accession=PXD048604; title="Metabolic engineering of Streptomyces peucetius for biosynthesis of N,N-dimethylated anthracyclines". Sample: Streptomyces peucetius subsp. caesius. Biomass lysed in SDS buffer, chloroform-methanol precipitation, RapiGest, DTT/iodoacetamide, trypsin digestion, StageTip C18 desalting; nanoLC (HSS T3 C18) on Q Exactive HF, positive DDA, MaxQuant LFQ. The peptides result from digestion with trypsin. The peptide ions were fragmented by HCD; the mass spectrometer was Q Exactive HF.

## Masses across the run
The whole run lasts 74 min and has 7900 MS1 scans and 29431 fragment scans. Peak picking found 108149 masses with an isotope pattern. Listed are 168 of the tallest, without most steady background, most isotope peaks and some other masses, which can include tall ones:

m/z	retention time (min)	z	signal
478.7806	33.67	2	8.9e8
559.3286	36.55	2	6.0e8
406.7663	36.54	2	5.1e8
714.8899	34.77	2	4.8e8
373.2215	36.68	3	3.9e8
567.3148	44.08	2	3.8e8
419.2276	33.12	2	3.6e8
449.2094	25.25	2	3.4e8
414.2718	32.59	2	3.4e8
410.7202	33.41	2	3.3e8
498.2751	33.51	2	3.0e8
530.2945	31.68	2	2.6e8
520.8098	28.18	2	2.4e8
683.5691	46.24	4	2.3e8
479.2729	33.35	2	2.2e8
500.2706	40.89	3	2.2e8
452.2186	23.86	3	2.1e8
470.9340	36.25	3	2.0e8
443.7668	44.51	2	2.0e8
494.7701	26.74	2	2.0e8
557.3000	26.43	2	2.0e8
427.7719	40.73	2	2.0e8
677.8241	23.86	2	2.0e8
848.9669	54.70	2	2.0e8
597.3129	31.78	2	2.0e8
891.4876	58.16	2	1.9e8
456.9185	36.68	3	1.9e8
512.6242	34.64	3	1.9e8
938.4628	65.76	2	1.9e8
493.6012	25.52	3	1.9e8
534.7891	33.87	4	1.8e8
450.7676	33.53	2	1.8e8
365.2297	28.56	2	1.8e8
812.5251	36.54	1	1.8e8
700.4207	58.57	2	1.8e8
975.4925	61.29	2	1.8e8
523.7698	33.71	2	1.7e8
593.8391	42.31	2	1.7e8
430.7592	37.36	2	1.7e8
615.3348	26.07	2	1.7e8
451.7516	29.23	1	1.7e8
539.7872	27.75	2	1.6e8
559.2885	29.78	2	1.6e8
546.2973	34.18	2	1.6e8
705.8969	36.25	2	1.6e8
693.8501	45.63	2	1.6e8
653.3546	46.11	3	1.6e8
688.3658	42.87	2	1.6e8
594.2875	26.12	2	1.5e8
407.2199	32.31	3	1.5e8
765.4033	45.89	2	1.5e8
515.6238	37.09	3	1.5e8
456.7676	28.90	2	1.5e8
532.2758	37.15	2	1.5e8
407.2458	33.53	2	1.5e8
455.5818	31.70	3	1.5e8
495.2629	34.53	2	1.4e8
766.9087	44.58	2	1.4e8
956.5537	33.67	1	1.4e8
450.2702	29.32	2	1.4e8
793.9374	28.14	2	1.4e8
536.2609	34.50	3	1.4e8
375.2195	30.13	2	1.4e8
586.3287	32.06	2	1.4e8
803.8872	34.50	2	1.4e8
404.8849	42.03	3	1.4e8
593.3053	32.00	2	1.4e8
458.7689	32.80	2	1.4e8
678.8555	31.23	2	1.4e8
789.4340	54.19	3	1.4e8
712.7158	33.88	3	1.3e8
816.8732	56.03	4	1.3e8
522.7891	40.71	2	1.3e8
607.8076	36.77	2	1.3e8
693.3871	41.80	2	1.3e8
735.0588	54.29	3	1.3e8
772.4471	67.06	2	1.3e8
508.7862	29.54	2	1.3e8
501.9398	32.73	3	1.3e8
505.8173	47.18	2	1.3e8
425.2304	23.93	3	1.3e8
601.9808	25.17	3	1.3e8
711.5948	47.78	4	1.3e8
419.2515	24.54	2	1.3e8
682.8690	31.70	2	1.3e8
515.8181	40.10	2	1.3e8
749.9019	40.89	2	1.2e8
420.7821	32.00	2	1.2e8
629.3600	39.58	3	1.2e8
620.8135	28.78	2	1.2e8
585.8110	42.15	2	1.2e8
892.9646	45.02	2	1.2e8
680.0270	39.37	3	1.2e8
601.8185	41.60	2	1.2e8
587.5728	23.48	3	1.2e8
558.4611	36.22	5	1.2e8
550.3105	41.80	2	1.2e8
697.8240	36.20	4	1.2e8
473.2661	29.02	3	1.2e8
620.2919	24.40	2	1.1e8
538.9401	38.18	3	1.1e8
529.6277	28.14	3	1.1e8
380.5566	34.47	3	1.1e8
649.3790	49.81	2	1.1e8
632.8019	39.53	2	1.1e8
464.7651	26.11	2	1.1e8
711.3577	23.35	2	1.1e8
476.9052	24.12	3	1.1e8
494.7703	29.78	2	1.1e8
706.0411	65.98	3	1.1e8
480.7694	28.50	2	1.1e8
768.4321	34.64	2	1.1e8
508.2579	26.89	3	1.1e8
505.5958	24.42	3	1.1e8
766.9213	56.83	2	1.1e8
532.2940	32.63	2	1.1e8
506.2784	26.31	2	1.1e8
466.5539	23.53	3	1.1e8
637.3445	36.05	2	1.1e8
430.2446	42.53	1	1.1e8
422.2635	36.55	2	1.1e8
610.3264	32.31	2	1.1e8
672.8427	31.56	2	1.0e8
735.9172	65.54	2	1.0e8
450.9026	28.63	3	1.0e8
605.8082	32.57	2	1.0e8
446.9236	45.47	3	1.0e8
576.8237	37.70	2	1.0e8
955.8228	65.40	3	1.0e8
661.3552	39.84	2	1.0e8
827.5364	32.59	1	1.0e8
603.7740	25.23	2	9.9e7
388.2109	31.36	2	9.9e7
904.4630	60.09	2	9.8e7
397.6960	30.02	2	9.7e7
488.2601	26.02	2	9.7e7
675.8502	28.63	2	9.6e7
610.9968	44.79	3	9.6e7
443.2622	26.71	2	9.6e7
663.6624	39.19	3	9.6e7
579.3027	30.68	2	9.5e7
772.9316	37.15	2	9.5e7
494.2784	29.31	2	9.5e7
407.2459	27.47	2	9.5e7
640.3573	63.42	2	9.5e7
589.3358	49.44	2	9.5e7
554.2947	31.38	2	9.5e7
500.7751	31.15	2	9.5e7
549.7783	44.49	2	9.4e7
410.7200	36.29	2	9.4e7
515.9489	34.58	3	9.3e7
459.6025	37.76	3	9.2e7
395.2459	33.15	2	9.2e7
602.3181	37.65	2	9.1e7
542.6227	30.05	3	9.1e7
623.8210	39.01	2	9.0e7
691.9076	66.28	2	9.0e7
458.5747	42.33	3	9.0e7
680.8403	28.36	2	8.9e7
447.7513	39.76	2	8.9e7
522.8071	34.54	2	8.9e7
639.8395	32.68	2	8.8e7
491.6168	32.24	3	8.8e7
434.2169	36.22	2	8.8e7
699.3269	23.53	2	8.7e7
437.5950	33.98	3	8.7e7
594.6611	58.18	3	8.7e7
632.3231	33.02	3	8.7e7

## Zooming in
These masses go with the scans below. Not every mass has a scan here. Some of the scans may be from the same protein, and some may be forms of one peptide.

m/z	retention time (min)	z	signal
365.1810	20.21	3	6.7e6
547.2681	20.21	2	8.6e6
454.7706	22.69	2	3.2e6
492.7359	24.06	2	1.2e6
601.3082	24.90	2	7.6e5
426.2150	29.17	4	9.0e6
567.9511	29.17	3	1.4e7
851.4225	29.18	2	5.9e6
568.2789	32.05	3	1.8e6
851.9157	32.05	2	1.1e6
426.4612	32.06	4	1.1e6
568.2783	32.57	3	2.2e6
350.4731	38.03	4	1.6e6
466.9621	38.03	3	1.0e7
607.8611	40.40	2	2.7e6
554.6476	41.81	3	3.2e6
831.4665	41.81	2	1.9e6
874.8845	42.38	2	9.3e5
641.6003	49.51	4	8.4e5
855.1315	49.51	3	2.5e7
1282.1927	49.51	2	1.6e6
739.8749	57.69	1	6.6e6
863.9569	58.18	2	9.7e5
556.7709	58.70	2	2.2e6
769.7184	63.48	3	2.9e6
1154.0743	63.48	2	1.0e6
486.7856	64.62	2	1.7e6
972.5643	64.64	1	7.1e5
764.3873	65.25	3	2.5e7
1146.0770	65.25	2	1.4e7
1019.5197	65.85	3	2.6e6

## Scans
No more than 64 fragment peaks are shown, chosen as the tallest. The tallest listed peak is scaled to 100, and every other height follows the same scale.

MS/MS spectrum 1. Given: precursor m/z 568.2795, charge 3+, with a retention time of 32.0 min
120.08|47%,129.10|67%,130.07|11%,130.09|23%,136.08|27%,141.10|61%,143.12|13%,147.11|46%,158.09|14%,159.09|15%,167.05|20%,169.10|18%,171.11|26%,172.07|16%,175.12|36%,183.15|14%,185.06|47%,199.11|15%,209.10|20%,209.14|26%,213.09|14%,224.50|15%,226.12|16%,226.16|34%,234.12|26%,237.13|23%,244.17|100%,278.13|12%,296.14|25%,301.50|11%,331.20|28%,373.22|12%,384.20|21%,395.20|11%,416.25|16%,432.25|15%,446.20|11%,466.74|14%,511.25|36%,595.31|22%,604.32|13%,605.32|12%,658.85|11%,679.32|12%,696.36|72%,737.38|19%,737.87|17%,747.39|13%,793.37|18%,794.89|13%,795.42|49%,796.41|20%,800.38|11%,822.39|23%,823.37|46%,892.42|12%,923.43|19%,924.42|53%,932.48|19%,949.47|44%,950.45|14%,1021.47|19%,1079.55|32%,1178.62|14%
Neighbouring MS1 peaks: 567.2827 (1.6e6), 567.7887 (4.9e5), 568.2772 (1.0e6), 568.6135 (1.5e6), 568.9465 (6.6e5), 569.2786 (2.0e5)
Candidate peptides: {"NN(+0.98)SAHVFHVTYTSPK": 0.95}
Identified fragments: 120.08 [immonium F], 129.10 [y1-H2O], 130.09 [y1-NH3], 136.08 [immonium Y], 147.11 [y1], 226.16 [y2-H2O], 244.17 [y2], 278.13 [SAH-H2O internal], 296.14 [SAH internal], 331.20 [y3], 384.20 [HVF internal], 395.20 [SAHV internal], 432.25 [y4], 446.20 [b8-NH3 2+], 466.74 [y8 2+], 595.31 [y5], 679.32 [y6-NH3], 696.36 [y6], 737.38 [y13 2+], 794.89 [y14 2+], 795.42 [y7], 932.48 [y8], 1079.55 [y9], 1178.62 [y10]

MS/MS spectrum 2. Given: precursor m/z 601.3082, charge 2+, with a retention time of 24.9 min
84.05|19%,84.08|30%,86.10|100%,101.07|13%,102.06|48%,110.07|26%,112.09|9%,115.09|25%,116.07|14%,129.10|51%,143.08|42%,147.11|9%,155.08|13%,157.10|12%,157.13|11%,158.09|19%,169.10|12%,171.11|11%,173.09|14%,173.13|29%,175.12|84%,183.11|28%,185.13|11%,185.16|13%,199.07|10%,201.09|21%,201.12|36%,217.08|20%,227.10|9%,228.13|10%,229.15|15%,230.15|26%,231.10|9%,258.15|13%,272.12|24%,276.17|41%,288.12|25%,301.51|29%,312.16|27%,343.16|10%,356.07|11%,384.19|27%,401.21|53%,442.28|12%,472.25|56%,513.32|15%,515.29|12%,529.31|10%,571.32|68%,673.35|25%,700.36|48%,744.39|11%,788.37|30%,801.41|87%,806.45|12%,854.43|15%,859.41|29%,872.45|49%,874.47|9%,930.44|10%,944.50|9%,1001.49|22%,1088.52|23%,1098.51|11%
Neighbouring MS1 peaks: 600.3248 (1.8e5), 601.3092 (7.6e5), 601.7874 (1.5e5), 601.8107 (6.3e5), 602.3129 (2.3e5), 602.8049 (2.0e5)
Candidate peptides: {"LSEATEVAPER": 0.99}
Identified fragments: 84.05 [immonium E-H2O], 86.10 [immonium L/I], 102.06 [immonium E], 112.09 [immonium R-NH3], 155.08 [AT-H2O internal], 158.09 [y1-NH3], 169.10 [AP internal], 171.11 [VA internal], 173.09 [AT internal], 173.13 [a2], 175.12 [y1], 183.11 [b2-H2O], 199.07 [SE-H2O internal], 201.09 [EA internal], 201.12 [b2], 217.08 [SE internal], 227.10 [PE internal], 231.10 [TE internal], 288.12 [SEA internal], 312.16 [b3-H2O], 384.19 [y3-NH3], 401.21 [y3], 472.25 [y4], 571.32 [y5], 700.36 [y6], 854.43 [y8-H2O], 872.45 [y8], 1001.49 [y9], 1088.52 [y10]

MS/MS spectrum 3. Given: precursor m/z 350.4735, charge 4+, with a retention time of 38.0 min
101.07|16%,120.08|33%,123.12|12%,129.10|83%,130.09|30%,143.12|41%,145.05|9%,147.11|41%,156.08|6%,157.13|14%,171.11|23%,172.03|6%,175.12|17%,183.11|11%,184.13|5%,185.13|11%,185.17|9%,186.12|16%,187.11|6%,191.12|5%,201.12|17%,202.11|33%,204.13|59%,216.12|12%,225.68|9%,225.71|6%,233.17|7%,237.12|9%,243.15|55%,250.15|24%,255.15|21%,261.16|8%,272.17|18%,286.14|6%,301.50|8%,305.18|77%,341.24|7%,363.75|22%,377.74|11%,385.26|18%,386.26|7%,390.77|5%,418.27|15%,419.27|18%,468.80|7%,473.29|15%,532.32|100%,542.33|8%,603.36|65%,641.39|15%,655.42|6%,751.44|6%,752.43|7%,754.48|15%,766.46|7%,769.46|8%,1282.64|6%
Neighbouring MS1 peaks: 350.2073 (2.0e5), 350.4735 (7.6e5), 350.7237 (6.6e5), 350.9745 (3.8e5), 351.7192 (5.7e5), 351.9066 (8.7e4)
Candidate peptides: {"IKKGDLVQVITGK": 0.99}
Identified fragments: 101.07 [immonium Q], 129.10 [y1-H2O], 130.09 [y1-NH3], 147.11 [y1], 186.12 [y2-H2O], 187.11 [y2-NH3], 201.12 [y4-NH3 2+], 204.13 [y2], 286.14 [GDL internal], 305.18 [y3], 377.74 [b7 2+], 418.27 [y4], 542.33 [b5], 655.42 [b6], 754.48 [b7]

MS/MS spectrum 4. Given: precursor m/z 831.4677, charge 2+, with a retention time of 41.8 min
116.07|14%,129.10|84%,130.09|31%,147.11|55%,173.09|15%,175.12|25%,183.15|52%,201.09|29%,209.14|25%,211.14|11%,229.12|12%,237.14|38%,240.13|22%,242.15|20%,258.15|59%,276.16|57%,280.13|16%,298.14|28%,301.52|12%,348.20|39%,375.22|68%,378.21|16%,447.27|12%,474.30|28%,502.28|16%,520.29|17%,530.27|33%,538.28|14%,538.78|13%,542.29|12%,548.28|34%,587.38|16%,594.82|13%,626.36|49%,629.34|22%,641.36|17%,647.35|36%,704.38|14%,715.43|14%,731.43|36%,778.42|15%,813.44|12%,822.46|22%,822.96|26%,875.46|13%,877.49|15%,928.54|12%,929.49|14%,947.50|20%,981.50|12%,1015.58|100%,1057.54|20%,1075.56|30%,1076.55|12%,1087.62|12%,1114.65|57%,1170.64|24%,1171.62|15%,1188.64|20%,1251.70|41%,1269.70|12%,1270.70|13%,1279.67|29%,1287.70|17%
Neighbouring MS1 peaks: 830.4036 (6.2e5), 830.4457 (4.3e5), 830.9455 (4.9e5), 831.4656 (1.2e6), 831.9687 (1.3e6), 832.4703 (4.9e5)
Candidate peptides: {"EAPIHVSNVQLVVEK": 0.99}
Identified fragments: 129.10 [y1-H2O], 130.09 [y1-NH3], 147.11 [y1], 173.09 [a2], 183.15 [PI-CO internal], 201.09 [b2], 209.14 [HV-CO internal], 211.14 [PI internal], 229.12 [VE internal], 237.14 [HV internal], 242.15 [QL internal], 258.15 [y2-H2O], 276.16 [y2], 280.13 [b3-H2O], 298.14 [b3], 348.20 [PIH internal], 375.22 [y3], 447.27 [PIHV internal], 474.30 [y4], 520.29 [a5], 530.27 [b5-H2O], 538.28 [b10 2+], 548.28 [b5], 587.38 [y5], 594.82 [b11 2+], 626.36 [y11 2+], 629.34 [b6-H2O], 647.35 [b6], 715.43 [y6], 731.43 [y13 2+], 822.46 [precursor-H2O 2+], 822.96 [precursor-NH3 2+], 928.54 [y8], 929.49 [b9-H2O], 947.50 [b9], 1015.58 [y9], 1057.54 [b10-H2O], 1075.56 [b10], 1114.65 [y10], 1170.64 [b11-H2O], 1171.62 [b11-NH3], 1188.64 [b11], 1251.70 [y11], 1269.70 [b12-H2O], 1270.70 [b12-NH3], 1287.70 [b12]

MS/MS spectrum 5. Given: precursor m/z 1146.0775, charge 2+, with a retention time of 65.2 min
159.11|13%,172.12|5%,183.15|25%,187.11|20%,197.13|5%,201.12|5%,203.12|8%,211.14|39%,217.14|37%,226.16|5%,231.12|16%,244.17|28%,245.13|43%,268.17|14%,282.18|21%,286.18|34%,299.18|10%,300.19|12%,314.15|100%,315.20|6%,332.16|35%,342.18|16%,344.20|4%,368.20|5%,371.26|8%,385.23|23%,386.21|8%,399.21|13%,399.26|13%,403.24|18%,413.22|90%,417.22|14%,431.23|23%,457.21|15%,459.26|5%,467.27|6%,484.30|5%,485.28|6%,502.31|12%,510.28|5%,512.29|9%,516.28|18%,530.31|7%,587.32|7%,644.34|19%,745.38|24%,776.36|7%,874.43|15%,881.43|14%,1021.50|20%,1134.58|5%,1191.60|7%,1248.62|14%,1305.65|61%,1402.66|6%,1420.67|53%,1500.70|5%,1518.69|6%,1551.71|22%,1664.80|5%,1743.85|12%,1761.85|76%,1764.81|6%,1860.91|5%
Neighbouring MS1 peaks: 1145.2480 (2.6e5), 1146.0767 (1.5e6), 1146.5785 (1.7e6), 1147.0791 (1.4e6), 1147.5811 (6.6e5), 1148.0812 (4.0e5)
Candidate peptides: {"MLSVVPLMN(+0.98)GGGLFETGAGGSAPK": 0.99}
Identified fragments: 159.11 [SV-CO internal], 183.15 [PL-CO internal], 187.11 [SV internal], 197.13 [VP internal], 201.12 [LS internal], 211.14 [PL internal], 217.14 [a2], 226.16 [y2-H2O], 244.17 [y2], 245.13 [b2], 268.17 [SVV-H2O internal], 282.18 [LSV-H2O internal], 286.18 [SVV internal], 300.19 [LSV internal], 314.15 [b3-H2O], 315.20 [y3], 332.16 [b3], 342.18 [PLM internal], 399.26 [LSVV internal], 403.24 [a4], 413.22 [b4-H2O], 431.23 [b4], 457.21 [PLMN(+0.98) internal], 459.26 [y5], 502.31 [a5], 512.29 [b5-H2O], 516.28 [y6], 530.31 [b5], 587.32 [y7], 644.34 [y8], 745.38 [y9], 776.36 [y17 2+], 874.43 [y10], 881.43 [y19 2+], 1021.50 [y11], 1134.58 [y12], 1191.60 [y13], 1248.62 [y14], 1305.65 [y15], 1402.66 [y16-H2O], 1420.67 [y16], 1551.71 [y17], 1664.80 [y18], 1743.85 [y19-H2O], 1761.85 [y19], 1860.91 [y20]

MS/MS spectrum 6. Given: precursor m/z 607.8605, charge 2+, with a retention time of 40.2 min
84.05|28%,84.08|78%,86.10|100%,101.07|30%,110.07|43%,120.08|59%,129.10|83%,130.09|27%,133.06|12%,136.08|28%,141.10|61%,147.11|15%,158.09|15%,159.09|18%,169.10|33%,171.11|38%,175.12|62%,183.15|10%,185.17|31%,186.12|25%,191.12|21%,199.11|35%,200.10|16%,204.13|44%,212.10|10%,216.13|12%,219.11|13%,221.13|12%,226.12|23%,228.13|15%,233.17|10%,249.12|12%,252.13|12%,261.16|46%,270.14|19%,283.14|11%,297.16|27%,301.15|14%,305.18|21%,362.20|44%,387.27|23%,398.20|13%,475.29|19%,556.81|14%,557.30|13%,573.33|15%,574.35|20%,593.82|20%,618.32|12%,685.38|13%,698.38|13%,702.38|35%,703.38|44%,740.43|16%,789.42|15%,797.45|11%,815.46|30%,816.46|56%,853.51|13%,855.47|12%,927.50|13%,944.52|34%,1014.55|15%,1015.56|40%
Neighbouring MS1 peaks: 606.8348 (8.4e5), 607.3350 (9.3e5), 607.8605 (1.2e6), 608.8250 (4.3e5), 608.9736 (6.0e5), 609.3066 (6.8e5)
Candidate peptides: unassigned

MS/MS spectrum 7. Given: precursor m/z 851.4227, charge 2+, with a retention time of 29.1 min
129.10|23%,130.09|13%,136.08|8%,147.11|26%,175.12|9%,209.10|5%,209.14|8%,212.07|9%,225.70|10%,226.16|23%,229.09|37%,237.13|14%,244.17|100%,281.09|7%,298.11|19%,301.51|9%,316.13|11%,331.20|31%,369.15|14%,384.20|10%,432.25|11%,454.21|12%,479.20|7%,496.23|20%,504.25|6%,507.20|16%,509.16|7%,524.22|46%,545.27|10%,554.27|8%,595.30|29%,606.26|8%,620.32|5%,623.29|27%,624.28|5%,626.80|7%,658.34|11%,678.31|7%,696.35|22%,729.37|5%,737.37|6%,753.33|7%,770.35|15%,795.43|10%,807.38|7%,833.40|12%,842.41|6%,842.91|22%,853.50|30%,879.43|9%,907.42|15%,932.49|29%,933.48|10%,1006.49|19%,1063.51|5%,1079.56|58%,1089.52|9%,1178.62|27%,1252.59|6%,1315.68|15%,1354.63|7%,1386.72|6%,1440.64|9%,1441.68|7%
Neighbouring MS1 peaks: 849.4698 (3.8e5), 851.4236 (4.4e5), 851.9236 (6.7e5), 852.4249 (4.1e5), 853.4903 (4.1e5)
Against scan 1, the neutral mass is about 0.99 Da lighter. Recurring here: scan 1's y4, y5, y6, y7, y8, y9, y10 and y13 2+.
Candidate peptides: {"NNSAHVFHVTYTSPK": 0.99}
Identified fragments: 129.10 [y1-H2O], 130.09 [y1-NH3], 136.08 [immonium Y], 147.11 [y1], 209.10 [AH internal], 209.14 [HV-CO internal], 212.07 [b2-NH3], 226.16 [y2-H2O], 229.09 [b2], 237.13 [HV internal], 244.17 [y2], 298.11 [b3-H2O], 316.13 [b3], 331.20 [y3], 369.15 [b4-H2O], 384.20 [HVF internal], 432.25 [y4], 454.21 [b8 2+], 496.23 [a5], 507.20 [b5-NH3], 524.22 [b5], 545.27 [b10-H2O 2+], 554.27 [b10 2+], 595.30 [y5], 606.26 [b6-NH3], 623.29 [b6], 626.80 [b11-H2O 2+], 658.34 [y11 2+], 696.35 [y6], 737.37 [y13 2+], 753.33 [b7-NH3], 770.35 [b7], 795.43 [y7], 842.41 [precursor-H2O 2+], 842.91 [precursor-NH3 2+], 879.43 [a8], 907.42 [b8], 932.49 [y8], 1006.49 [b9], 1079.56 [y9], 1089.52 [b10-H2O], 1178.62 [y10], 1252.59 [b11-H2O], 1315.68 [y11], 1354.63 [b12-NH3], 1386.72 [y12]

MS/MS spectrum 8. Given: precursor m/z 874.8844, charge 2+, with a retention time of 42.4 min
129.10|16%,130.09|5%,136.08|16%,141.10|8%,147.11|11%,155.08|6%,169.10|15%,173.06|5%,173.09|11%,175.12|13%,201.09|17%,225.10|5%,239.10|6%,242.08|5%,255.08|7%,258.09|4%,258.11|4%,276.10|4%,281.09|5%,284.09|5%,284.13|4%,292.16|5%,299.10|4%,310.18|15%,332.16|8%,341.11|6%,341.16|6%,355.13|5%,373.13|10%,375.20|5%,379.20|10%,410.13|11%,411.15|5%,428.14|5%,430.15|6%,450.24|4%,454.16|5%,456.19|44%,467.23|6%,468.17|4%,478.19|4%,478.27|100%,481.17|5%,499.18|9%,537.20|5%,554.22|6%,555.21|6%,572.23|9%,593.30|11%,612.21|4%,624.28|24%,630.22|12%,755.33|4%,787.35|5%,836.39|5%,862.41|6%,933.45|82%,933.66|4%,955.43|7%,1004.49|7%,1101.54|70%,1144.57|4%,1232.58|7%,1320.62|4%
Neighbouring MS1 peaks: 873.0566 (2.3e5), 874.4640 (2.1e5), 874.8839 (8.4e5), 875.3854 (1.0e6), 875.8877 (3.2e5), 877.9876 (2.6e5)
Candidate peptides: {"AEGDGSMPAPGWDPAYK": 0.99}
Identified fragments: 129.10 [y1-H2O], 130.09 [y1-NH3], 136.08 [immonium Y], 141.10 [PA-CO internal], 147.11 [y1], 155.08 [PG internal], 169.10 [PA internal], 173.06 [GD internal], 173.09 [a2], 201.09 [b2], 276.10 [GSM internal], 284.13 [DPA internal], 292.16 [y2-H2O], 310.18 [y2], 332.16 [PAY internal], 341.16 [PGW internal], 355.13 [b4-H2O], 373.13 [b4], 456.19 [PGWD internal], 467.23 [y8 2+], 478.27 [y4], 499.18 [b6-H2O], 593.30 [y5], 624.28 [PAPGWD internal], 630.22 [b7-H2O], 836.39 [y7], 933.45 [y8], 1004.49 [y9], 1101.54 [y10], 1232.58 [y11]

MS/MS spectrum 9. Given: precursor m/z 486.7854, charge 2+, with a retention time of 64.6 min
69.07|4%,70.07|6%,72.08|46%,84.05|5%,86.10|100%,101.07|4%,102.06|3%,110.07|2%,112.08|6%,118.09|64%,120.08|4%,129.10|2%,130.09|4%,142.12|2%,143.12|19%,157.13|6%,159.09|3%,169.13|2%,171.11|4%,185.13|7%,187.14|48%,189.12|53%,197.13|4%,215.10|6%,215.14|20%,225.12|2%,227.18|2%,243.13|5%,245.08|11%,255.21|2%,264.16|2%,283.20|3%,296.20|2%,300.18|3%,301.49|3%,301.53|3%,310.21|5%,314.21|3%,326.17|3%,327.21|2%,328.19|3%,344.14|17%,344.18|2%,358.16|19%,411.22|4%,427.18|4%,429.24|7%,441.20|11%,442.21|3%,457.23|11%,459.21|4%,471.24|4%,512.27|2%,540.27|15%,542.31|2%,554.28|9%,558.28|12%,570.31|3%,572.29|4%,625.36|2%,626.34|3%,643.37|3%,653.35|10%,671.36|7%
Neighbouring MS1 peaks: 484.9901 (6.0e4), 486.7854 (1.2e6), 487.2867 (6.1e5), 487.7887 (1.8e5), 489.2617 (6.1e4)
Candidate peptides: {"TIVDELIAV": 0.99}
Identified fragments: 72.08 [immonium V], 84.05 [immonium E-H2O], 86.10 [immonium L/I], 102.06 [immonium E], 118.09 [y1], 157.13 [IA-CO internal], 171.11 [y2-H2O], 185.13 [IA internal], 187.14 [a2], 189.12 [y2], 197.13 [b2-H2O], 215.10 [VD internal], 215.14 [b2], 225.12 [EL-H2O internal], 227.18 [LI internal], 243.13 [EL internal], 245.08 [DE internal], 296.20 [b3-H2O], 314.21 [b3], 328.19 [IVD internal], 344.14 [VDE internal], 358.16 [DEL internal], 411.22 [b4-H2O], 429.24 [b4], 457.23 [IVDE internal], 471.24 [DELI internal], 540.27 [b5-H2O], 558.28 [b5], 643.37 [a6], 653.35 [b6-H2O], 671.36 [b6]

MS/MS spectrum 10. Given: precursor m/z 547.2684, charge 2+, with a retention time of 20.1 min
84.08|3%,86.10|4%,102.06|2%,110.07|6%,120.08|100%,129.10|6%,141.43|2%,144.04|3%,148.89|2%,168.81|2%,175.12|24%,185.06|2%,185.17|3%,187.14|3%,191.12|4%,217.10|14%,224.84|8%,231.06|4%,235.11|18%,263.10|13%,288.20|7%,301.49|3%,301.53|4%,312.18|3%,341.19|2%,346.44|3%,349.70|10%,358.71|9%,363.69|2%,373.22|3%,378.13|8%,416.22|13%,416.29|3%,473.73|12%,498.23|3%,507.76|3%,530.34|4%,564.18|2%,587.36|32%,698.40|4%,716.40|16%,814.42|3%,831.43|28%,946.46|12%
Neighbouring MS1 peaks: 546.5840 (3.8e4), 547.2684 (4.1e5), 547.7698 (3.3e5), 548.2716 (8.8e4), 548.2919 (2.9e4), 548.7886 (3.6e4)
Candidate peptides: {"FDDEGNKIR": 0.99}
Identified fragments: 84.08 [immonium K-NH3], 86.10 [immonium L/I], 102.06 [immonium E], 120.08 [immonium F], 175.12 [y1], 231.06 [DD internal], 235.11 [a2], 263.10 [b2], 288.20 [y2], 349.70 [y6-H2O 2+], 358.71 [y6 2+], 378.13 [b3], 416.22 [y7 2+], 416.29 [y3], 473.73 [y8 2+], 530.34 [y4], 587.36 [y5], 698.40 [y6-H2O], 716.40 [y6], 831.43 [y7], 946.46 [y8]

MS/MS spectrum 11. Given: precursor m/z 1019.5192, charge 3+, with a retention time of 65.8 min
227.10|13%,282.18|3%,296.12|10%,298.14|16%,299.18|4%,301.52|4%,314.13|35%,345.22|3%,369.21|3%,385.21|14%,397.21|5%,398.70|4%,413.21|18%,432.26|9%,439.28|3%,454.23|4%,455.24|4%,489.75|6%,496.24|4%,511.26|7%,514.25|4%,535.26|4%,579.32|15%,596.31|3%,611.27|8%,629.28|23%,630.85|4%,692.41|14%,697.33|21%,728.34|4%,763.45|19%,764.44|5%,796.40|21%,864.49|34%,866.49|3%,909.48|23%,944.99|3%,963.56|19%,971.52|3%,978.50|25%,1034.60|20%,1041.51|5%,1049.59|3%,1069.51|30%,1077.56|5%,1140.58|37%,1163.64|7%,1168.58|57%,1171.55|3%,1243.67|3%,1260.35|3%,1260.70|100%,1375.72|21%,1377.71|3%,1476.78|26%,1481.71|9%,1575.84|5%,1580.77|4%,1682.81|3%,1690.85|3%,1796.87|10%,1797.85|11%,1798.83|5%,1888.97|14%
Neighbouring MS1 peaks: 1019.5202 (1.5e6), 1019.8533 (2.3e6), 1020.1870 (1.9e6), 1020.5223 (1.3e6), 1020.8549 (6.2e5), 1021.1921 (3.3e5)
Candidate peptides: {"AARPDADVLC(+57.02)VPTDVTDPEAVTALFSAVR": 0.99}
Identified fragments: 227.10 [PE internal], 296.12 [PTD-H2O internal], 298.14 [PEA internal], 299.18 [b3], 314.13 [PTD internal], 345.22 [y3], 397.21 [PEAV internal], 398.70 [b8 2+], 432.26 [y4], 455.24 [b9 2+], 511.26 [b5], 535.26 [b10 2+], 579.32 [y5], 629.28 [PTDVTD internal], 630.85 [y12 2+], 692.41 [y6], 697.33 [b7], 763.45 [y7], 796.40 [b8], 864.49 [y8], 909.48 [b9], 944.99 [y18 2+], 963.56 [y9], 1034.60 [y10], 1069.51 [b10], 1140.58 [a11], 1163.64 [y11], 1168.58 [b11], 1243.67 [y12-NH3], 1260.70 [y12], 1375.72 [y13], 1476.78 [y14], 1481.71 [b14], 1575.84 [y15], 1580.77 [b15], 1888.97 [y18]

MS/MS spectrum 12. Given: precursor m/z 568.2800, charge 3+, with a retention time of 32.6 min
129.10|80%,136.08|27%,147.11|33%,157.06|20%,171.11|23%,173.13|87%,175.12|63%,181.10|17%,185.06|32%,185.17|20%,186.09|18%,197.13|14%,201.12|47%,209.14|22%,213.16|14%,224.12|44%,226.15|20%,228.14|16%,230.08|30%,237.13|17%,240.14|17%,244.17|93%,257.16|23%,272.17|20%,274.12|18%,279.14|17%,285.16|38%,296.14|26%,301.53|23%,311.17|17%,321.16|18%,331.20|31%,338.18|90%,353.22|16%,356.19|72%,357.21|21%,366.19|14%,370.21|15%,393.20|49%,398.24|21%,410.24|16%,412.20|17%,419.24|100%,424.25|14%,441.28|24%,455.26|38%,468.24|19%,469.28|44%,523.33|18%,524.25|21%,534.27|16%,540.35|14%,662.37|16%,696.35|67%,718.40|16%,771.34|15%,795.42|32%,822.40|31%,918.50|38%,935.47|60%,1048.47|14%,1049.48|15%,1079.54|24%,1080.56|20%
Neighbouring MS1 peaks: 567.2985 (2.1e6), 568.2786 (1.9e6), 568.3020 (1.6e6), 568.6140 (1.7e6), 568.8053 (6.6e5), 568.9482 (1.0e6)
Same precursor as scan 1. Shared peaks include that scan's y1, y2, y3 and y6.
Candidate peptides: {"NN(+0.98)SAHVFHVTYTSPK": 0.65, "N(+0.98)NSAHVFHVTYTSPK": 0.35}
Localization is not certain.
Identified fragments for the leading candidate: 129.10 [y1-H2O], 136.08 [immonium Y], 147.11 [y1], 226.15 [y2-H2O], 230.08 [b2], 244.17 [y2], 331.20 [y3], 696.35 [y6], 771.34 [b7]

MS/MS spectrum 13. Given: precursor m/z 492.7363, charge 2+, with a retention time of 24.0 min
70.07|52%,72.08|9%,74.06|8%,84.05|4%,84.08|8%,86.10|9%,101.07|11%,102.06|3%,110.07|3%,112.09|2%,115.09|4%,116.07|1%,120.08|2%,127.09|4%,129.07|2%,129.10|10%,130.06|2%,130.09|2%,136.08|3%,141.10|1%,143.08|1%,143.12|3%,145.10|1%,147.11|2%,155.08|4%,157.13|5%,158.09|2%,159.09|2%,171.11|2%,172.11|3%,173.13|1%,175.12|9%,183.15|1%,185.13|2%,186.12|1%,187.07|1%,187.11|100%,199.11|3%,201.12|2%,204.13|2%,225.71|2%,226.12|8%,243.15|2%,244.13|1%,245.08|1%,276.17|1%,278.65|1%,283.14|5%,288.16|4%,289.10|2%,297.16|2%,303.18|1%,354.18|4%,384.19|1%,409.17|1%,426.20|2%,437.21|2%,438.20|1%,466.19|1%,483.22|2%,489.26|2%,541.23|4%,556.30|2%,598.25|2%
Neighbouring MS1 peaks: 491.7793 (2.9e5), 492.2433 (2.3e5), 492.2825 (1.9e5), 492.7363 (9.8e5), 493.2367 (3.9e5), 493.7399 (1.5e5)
Candidate peptides: unidentified

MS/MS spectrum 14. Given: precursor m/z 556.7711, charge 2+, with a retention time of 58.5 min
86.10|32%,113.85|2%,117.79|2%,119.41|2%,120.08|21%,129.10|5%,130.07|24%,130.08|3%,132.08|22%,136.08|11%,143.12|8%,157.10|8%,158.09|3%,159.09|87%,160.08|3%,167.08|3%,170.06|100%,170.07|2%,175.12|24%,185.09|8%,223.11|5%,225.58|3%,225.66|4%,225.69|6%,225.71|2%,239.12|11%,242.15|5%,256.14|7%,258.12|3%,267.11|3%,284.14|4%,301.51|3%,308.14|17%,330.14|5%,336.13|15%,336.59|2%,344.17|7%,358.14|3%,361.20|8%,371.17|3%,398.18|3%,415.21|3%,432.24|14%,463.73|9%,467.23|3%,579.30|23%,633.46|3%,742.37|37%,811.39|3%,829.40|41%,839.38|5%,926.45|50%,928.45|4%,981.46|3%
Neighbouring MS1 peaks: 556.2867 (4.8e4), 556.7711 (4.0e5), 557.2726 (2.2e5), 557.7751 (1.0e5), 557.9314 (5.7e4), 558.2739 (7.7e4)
Candidate peptides: {"WPSYFAWR": 0.99}
Identified fragments: 120.08 [immonium F], 136.08 [immonium Y], 157.10 [PS-CO internal], 158.09 [y1-NH3], 159.09 [immonium W], 167.08 [PS-H2O internal], 175.12 [y1], 185.09 [PS internal], 256.14 [a2], 258.12 [AW internal], 284.14 [b2], 344.17 [y2-NH3], 361.20 [y2], 371.17 [b3], 432.24 [y3], 463.73 [y7 2+], 579.30 [y4], 742.37 [y5], 811.39 [y6-H2O], 829.40 [y6], 926.45 [y7]

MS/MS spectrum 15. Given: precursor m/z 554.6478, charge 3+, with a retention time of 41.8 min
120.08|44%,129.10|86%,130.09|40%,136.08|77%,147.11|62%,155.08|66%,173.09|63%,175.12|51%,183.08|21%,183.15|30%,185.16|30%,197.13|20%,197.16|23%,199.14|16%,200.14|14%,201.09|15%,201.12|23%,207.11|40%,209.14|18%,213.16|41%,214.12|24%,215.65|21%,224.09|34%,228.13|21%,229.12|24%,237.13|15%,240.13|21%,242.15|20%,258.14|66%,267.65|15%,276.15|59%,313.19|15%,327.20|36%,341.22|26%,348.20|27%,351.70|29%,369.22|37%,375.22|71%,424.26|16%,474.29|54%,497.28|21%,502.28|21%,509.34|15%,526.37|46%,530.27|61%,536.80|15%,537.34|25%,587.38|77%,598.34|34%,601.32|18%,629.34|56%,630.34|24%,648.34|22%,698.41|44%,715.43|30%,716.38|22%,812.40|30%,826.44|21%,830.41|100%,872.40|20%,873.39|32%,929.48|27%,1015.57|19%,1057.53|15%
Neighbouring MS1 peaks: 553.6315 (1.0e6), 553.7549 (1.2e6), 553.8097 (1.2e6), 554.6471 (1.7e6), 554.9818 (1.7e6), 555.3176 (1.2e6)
Same neutral mass as scan 4, at another charge and at about the same time. Shared peaks include scan 4's b2, y1, y2, y3, y4, y5, y6 and y9.
Candidate peptides: {"EAPIHVSNVQLVVEK": 0.99}
Identified fragments: 129.10 [y1-H2O], 130.09 [y1-NH3], 147.11 [y1], 173.09 [a2], 183.08 [b2-H2O], 185.16 [LV-CO internal], 199.14 [VV internal], 200.14 [VQ-CO internal], 201.09 [b2], 201.12 [VE-CO internal], 209.14 [HV-CO internal], 213.16 [LV internal], 214.12 [NV internal], 228.13 [VQ internal], 229.12 [VE internal], 237.13 [HV internal], 242.15 [QL internal], 258.14 [y2-H2O], 276.15 [y2], 341.22 [VQL internal], 348.20 [PIH internal], 375.22 [y3], 474.29 [y4], 530.27 [b5-H2O], 587.38 [y5], 629.34 [b6-H2O], 648.34 [PIHVSN internal], 698.41 [y6-NH3], 715.43 [y6], 716.38 [b7-H2O], 830.41 [b8-H2O], 929.48 [b9-H2O], 1015.57 [y9], 1057.53 [b10-H2O]

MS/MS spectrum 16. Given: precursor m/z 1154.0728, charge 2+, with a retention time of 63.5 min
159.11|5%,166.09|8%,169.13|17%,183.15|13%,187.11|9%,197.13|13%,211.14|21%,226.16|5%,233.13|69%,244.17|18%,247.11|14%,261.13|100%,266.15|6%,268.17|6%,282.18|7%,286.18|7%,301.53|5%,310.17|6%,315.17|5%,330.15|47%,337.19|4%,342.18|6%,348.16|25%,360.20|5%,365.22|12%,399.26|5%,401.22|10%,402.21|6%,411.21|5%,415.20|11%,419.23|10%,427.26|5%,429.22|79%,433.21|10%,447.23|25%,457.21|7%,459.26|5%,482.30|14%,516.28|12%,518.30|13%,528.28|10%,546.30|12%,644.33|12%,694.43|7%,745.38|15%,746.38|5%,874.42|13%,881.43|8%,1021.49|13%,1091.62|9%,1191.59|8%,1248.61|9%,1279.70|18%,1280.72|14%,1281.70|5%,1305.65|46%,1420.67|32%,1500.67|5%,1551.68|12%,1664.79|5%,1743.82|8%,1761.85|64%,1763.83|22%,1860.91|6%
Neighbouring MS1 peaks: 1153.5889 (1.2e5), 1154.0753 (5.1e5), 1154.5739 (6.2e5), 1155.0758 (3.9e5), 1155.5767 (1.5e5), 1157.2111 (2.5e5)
Relative to scan 5, the neutral mass is about 15.99 Da heavier. Shared peaks include scan 5's y14, y15, y16, y17, y18, y19, y19 2+ and y20. Moved by the same mass: scan 5's b2 to 261.13, b3 to 348.16, b4 to 447.23, b5 to 546.30.
Candidate peptides: {"M(+15.99)LSVVPLMN(+0.98)GGGLFETGAGGSAPK": 0.99}
Identified fragments: 159.11 [SV-CO internal], 183.15 [PL-CO internal], 187.11 [SV internal], 197.13 [b2-CH4SO], 211.14 [PL internal], 226.16 [y2-H2O], 233.13 [a2], 244.17 [y2], 261.13 [b2], 268.17 [SVV-H2O internal], 286.18 [SVV internal], 330.15 [b3-H2O], 342.18 [PLM internal], 348.16 [b3], 399.26 [LSVV internal], 419.23 [a4], 429.22 [b4-H2O], 447.23 [b4], 457.21 [PLMN(+0.98) internal], 459.26 [y5], 482.30 [b5-CH4SO], 516.28 [y6], 518.30 [a5], 528.28 [b5-H2O], 546.30 [b5], 644.33 [y8], 745.38 [y9], 874.42 [y10], 881.43 [y19 2+], 1021.49 [y11], 1191.59 [y13], 1248.61 [y14], 1305.65 [y15], 1420.67 [y16], 1551.68 [y17], 1664.79 [y18], 1743.82 [y19-H2O], 1761.85 [y19], 1860.91 [y20]

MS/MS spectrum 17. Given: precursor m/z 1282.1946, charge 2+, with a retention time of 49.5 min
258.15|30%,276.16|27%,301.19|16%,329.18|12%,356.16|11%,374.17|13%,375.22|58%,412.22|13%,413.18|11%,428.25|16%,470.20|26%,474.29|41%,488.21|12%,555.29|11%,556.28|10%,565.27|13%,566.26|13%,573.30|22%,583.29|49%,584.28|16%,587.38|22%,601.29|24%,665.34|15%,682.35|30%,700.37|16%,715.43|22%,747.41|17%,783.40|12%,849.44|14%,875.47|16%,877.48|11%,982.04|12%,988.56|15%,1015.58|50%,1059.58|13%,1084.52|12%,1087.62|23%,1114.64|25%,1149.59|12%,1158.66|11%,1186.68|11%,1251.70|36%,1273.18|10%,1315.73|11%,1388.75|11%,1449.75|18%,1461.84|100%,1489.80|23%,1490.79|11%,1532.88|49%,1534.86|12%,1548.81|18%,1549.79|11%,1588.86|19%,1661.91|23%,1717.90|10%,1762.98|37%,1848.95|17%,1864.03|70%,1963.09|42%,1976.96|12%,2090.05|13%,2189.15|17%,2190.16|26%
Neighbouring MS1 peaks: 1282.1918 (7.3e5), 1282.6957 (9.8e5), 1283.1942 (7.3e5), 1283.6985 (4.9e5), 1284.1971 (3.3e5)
Relative to scan 15, this peptide measures about 901.45 Da heavier. Shared peaks include scan 15's y2, y3, y4, y5, y6 and y9.
Candidate peptides: {"GSQTGGIVTTEAPIHVSNVQLVVEK": 0.99}
Identified fragments: 258.15 [y2-H2O], 276.16 [y2], 329.18 [TGGI internal], 356.16 [b4-H2O], 374.17 [b4], 375.22 [y3], 413.18 [b5-H2O], 470.20 [b6-H2O], 474.29 [y4], 488.21 [b6], 573.30 [a7], 583.29 [b7-H2O], 587.38 [y5], 601.29 [b7], 682.35 [b8-H2O], 700.37 [b8], 715.43 [y6], 783.40 [b9-H2O], 982.04 [y18 2+], 1015.58 [y9], 1084.52 [b12-H2O], 1114.64 [y10], 1251.70 [y11], 1273.18 [precursor-H2O 2+], 1449.75 [b15], 1461.84 [y13], 1532.88 [y14], 1548.81 [b16], 1661.91 [y15], 1762.98 [y16], 1848.95 [b19], 1864.03 [y17], 1963.09 [y18], 2090.05 [b21], 2189.15 [b22], 2190.16 [b22 isotope]

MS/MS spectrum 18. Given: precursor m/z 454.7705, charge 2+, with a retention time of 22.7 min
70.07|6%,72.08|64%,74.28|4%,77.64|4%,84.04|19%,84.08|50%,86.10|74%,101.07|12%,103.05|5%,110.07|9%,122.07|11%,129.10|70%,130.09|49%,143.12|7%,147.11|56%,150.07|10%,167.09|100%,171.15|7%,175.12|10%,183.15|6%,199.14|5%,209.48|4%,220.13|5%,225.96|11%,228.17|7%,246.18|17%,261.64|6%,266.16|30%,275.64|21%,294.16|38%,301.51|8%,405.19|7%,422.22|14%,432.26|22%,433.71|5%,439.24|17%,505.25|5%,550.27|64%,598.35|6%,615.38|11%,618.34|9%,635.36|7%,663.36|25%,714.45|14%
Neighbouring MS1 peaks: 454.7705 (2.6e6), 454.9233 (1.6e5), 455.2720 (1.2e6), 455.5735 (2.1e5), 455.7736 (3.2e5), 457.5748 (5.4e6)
Candidate peptides: {"(+57.02)-HVQQLVK": 0.60, "H(+57.02)VQQLVK": 0.30}
Localization is not certain.
Identified fragments for the leading candidate: 72.08 [immonium V], 84.04 [immonium Q-NH3], 84.08 [immonium K-NH3], 86.10 [immonium L/I], 101.07 [immonium Q], 110.07 [immonium H], 129.10 [y1-H2O], 130.09 [y1-NH3], 147.11 [y1], 167.09 [a1], 228.17 [y2-H2O], 246.18 [y2], 266.16 [a2], 275.64 [b4 2+], 294.16 [b2], 405.19 [b3-NH3], 422.22 [b3], 550.27 [b4], 598.35 [y5-NH3], 615.38 [y5], 663.36 [b5], 714.45 [y6]

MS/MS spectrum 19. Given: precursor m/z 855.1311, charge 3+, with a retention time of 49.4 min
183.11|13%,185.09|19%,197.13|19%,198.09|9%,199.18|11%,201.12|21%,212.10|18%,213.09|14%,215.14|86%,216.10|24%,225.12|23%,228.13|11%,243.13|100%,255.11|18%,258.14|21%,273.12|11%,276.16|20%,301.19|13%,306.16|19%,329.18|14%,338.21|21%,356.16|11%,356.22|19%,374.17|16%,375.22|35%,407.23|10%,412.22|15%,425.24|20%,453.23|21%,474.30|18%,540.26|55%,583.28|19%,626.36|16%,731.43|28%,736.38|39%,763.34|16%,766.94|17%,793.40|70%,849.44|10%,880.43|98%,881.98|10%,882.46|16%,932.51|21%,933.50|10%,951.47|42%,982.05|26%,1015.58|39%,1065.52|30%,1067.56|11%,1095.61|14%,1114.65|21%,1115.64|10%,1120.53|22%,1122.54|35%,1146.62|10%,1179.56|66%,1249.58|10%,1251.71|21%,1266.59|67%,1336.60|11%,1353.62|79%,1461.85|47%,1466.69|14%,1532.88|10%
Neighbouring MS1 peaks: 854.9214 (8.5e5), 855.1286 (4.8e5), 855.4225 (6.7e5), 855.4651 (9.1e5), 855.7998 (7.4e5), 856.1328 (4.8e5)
Same neutral mass as scan 17, at another charge and at about the same time. Shared peaks include that scan's y3, y4, y9, y10, y11, y13, y14 and y18 2+.
Candidate peptides: {"GSQTGGIVTTEAPIHVSNVQLVVEK": 0.99}
Identified fragments: 198.09 [TGG-H2O internal], 216.10 [TGG internal], 228.13 [GGI internal], 255.11 [b3-H2O], 258.14 [y2-H2O], 273.12 [b3], 276.16 [y2], 329.18 [TGGI internal], 356.16 [b4-H2O], 374.17 [b4], 375.22 [y3], 474.30 [y4], 583.28 [b7-H2O], 626.36 [y11 2+], 731.43 [y13 2+], 766.94 [y14 2+], 849.44 [precursor-NH3 3+], 881.98 [y16 2+], 932.51 [y17 2+], 982.05 [y18 2+], 1015.58 [y9], 1095.61 [y21 2+], 1114.65 [y10], 1251.71 [y11], 1461.85 [y13], 1532.88 [y14]

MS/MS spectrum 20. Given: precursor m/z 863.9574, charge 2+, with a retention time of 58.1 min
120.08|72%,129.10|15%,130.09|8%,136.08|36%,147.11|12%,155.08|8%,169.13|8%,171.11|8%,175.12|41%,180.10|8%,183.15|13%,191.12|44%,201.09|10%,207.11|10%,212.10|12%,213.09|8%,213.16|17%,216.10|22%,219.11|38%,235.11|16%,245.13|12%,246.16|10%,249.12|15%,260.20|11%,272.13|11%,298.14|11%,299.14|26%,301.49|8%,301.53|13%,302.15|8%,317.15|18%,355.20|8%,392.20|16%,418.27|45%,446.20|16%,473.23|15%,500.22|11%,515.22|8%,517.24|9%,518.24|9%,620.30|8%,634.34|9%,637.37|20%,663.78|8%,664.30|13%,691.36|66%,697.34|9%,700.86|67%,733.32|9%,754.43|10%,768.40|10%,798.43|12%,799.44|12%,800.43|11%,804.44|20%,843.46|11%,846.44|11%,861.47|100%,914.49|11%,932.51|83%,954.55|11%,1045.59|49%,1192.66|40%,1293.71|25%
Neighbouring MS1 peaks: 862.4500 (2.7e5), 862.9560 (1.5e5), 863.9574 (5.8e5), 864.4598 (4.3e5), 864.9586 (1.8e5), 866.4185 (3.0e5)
Candidate peptides: {"AFSQTFLAGLGTDGTIK": 0.99}
Identified fragments: 120.08 [immonium F], 129.10 [y1-H2O], 130.09 [y1-NH3], 147.11 [y1], 171.11 [GL internal], 191.12 [a2], 207.11 [FS-CO internal], 216.10 [SQ internal], 219.11 [b2], 235.11 [FS internal], 249.12 [TF internal], 260.20 [y2], 299.14 [SQT-H2O internal], 317.15 [SQT internal], 418.27 [y4], 517.24 [b5-H2O], 634.34 [y6], 691.36 [y7], 804.44 [y8], 843.46 [y9-H2O], 861.47 [y9], 914.49 [y10-H2O], 932.51 [y10], 1045.59 [y11], 1192.66 [y12], 1293.71 [y13]

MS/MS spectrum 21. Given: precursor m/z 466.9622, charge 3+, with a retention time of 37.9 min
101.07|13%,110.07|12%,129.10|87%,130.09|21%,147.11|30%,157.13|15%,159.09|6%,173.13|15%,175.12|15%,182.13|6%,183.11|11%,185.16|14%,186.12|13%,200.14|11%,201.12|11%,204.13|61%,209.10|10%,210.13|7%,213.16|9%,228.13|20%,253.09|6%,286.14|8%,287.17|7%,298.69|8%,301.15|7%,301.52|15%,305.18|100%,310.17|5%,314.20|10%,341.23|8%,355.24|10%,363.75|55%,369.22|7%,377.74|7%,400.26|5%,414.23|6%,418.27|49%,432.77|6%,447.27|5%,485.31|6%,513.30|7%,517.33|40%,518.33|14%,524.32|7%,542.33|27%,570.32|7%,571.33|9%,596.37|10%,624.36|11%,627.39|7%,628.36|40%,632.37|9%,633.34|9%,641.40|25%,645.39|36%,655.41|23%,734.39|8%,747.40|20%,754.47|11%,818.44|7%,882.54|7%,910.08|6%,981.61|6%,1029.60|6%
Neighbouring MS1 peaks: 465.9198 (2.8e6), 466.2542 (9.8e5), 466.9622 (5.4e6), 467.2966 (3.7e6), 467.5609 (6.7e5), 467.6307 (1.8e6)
The same neutral mass as scan 3, in a different charge state and at about the same time. The peaks in common include that scan's b5, b6, b7 2+, y1, y2, y3 and y4.
Candidate peptides: {"IKKGDLVQVITGK": 0.99}
Identified fragments: 101.07 [immonium Q], 129.10 [y1-H2O], 130.09 [y1-NH3], 147.11 [y1], 185.16 [LV-CO internal], 186.12 [y2-H2O], 200.14 [VQ-CO internal], 201.12 [y4-NH3 2+], 204.13 [y2], 213.16 [LV internal], 228.13 [VQ internal], 286.14 [GDL internal], 287.17 [y3-H2O], 301.15 [KGD internal], 305.18 [y3], 314.20 [y6-H2O 2+], 377.74 [b7 2+], 400.26 [y4-H2O], 414.23 [KGDL internal], 418.27 [y4], 432.77 [b8-H2O 2+], 517.33 [y5], 524.32 [b5-H2O], 542.33 [b5], 627.39 [y6-H2O], 628.36 [y6-NH3], 645.39 [y6], 655.41 [b6], 882.54 [b8], 981.61 [b9], 1029.60 [y10]

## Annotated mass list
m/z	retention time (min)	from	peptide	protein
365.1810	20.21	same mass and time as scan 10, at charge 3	FDDEGNKIR	rplX
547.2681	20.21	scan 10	FDDEGNKIR	rplX
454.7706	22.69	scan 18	(+57.02)-HVQQLVK (site uncertain)	Isocitrate dehydrogenase [NADP] (A0ABY6I0M4)
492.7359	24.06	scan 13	unknown	-
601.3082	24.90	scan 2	LSEATEVAPER	-
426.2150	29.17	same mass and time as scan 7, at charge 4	NNSAHVFHVTYTSPK	-
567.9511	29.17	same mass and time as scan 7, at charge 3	NNSAHVFHVTYTSPK	-
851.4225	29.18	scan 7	NNSAHVFHVTYTSPK	-
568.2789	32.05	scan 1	NN(+0.98)SAHVFHVTYTSPK	-
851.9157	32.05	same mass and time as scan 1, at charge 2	NN(+0.98)SAHVFHVTYTSPK	-
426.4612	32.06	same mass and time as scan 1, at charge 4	NN(+0.98)SAHVFHVTYTSPK	-
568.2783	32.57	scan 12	NN(+0.98)SAHVFHVTYTSPK (site uncertain)	-
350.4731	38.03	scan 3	IKKGDLVQVITGK	rplX
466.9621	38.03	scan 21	IKKGDLVQVITGK	rplX
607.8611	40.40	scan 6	unknown	-
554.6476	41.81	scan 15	EAPIHVSNVQLVVEK	rplX
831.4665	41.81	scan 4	EAPIHVSNVQLVVEK	rplX
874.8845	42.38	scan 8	AEGDGSMPAPGWDPAYK	-
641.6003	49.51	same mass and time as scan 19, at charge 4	GSQTGGIVTTEAPIHVSNVQLVVEK	rplX
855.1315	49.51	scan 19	GSQTGGIVTTEAPIHVSNVQLVVEK	rplX
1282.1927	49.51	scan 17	GSQTGGIVTTEAPIHVSNVQLVVEK	rplX
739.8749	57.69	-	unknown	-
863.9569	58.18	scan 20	AFSQTFLAGLGTDGTIK	-
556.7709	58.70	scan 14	WPSYFAWR	-
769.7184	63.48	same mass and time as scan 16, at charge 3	M(+15.99)LSVVPLMN(+0.98)GGGLFETGAGGSAPK	Isocitrate dehydrogenase [NADP] (A0ABY6I0M4)
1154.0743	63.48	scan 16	M(+15.99)LSVVPLMN(+0.98)GGGLFETGAGGSAPK	Isocitrate dehydrogenase [NADP] (A0ABY6I0M4)
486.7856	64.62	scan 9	TIVDELIAV	Isocitrate dehydrogenase [NADP] (A0ABY6I0M4)
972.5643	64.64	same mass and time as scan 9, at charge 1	TIVDELIAV	Isocitrate dehydrogenase [NADP] (A0ABY6I0M4)
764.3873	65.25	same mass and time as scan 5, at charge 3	MLSVVPLMN(+0.98)GGGLFETGAGGSAPK	Isocitrate dehydrogenase [NADP] (A0ABY6I0M4)
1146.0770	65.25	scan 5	MLSVVPLMN(+0.98)GGGLFETGAGGSAPK	Isocitrate dehydrogenase [NADP] (A0ABY6I0M4)
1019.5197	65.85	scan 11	AARPDADVLC(+57.02)VPTDVTDPEAVTALFSAVR	-

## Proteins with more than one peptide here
- Scans 3, 4, 10, 15, 17, 19 and 21: 4 peptides of Large ribosomal subunit protein uL24 (rplX, A0ABY6IDG6). These scans cover residues 3-15, 53-77 and 90-98 of its 107 residues.
- Scans 5, 9, 16 and 18: 3 peptides of Isocitrate dehydrogenase [NADP] (OGH68_02870, A0ABY6I0M4). These scans cover residues 563-593 and 695-703 of its 739 residues.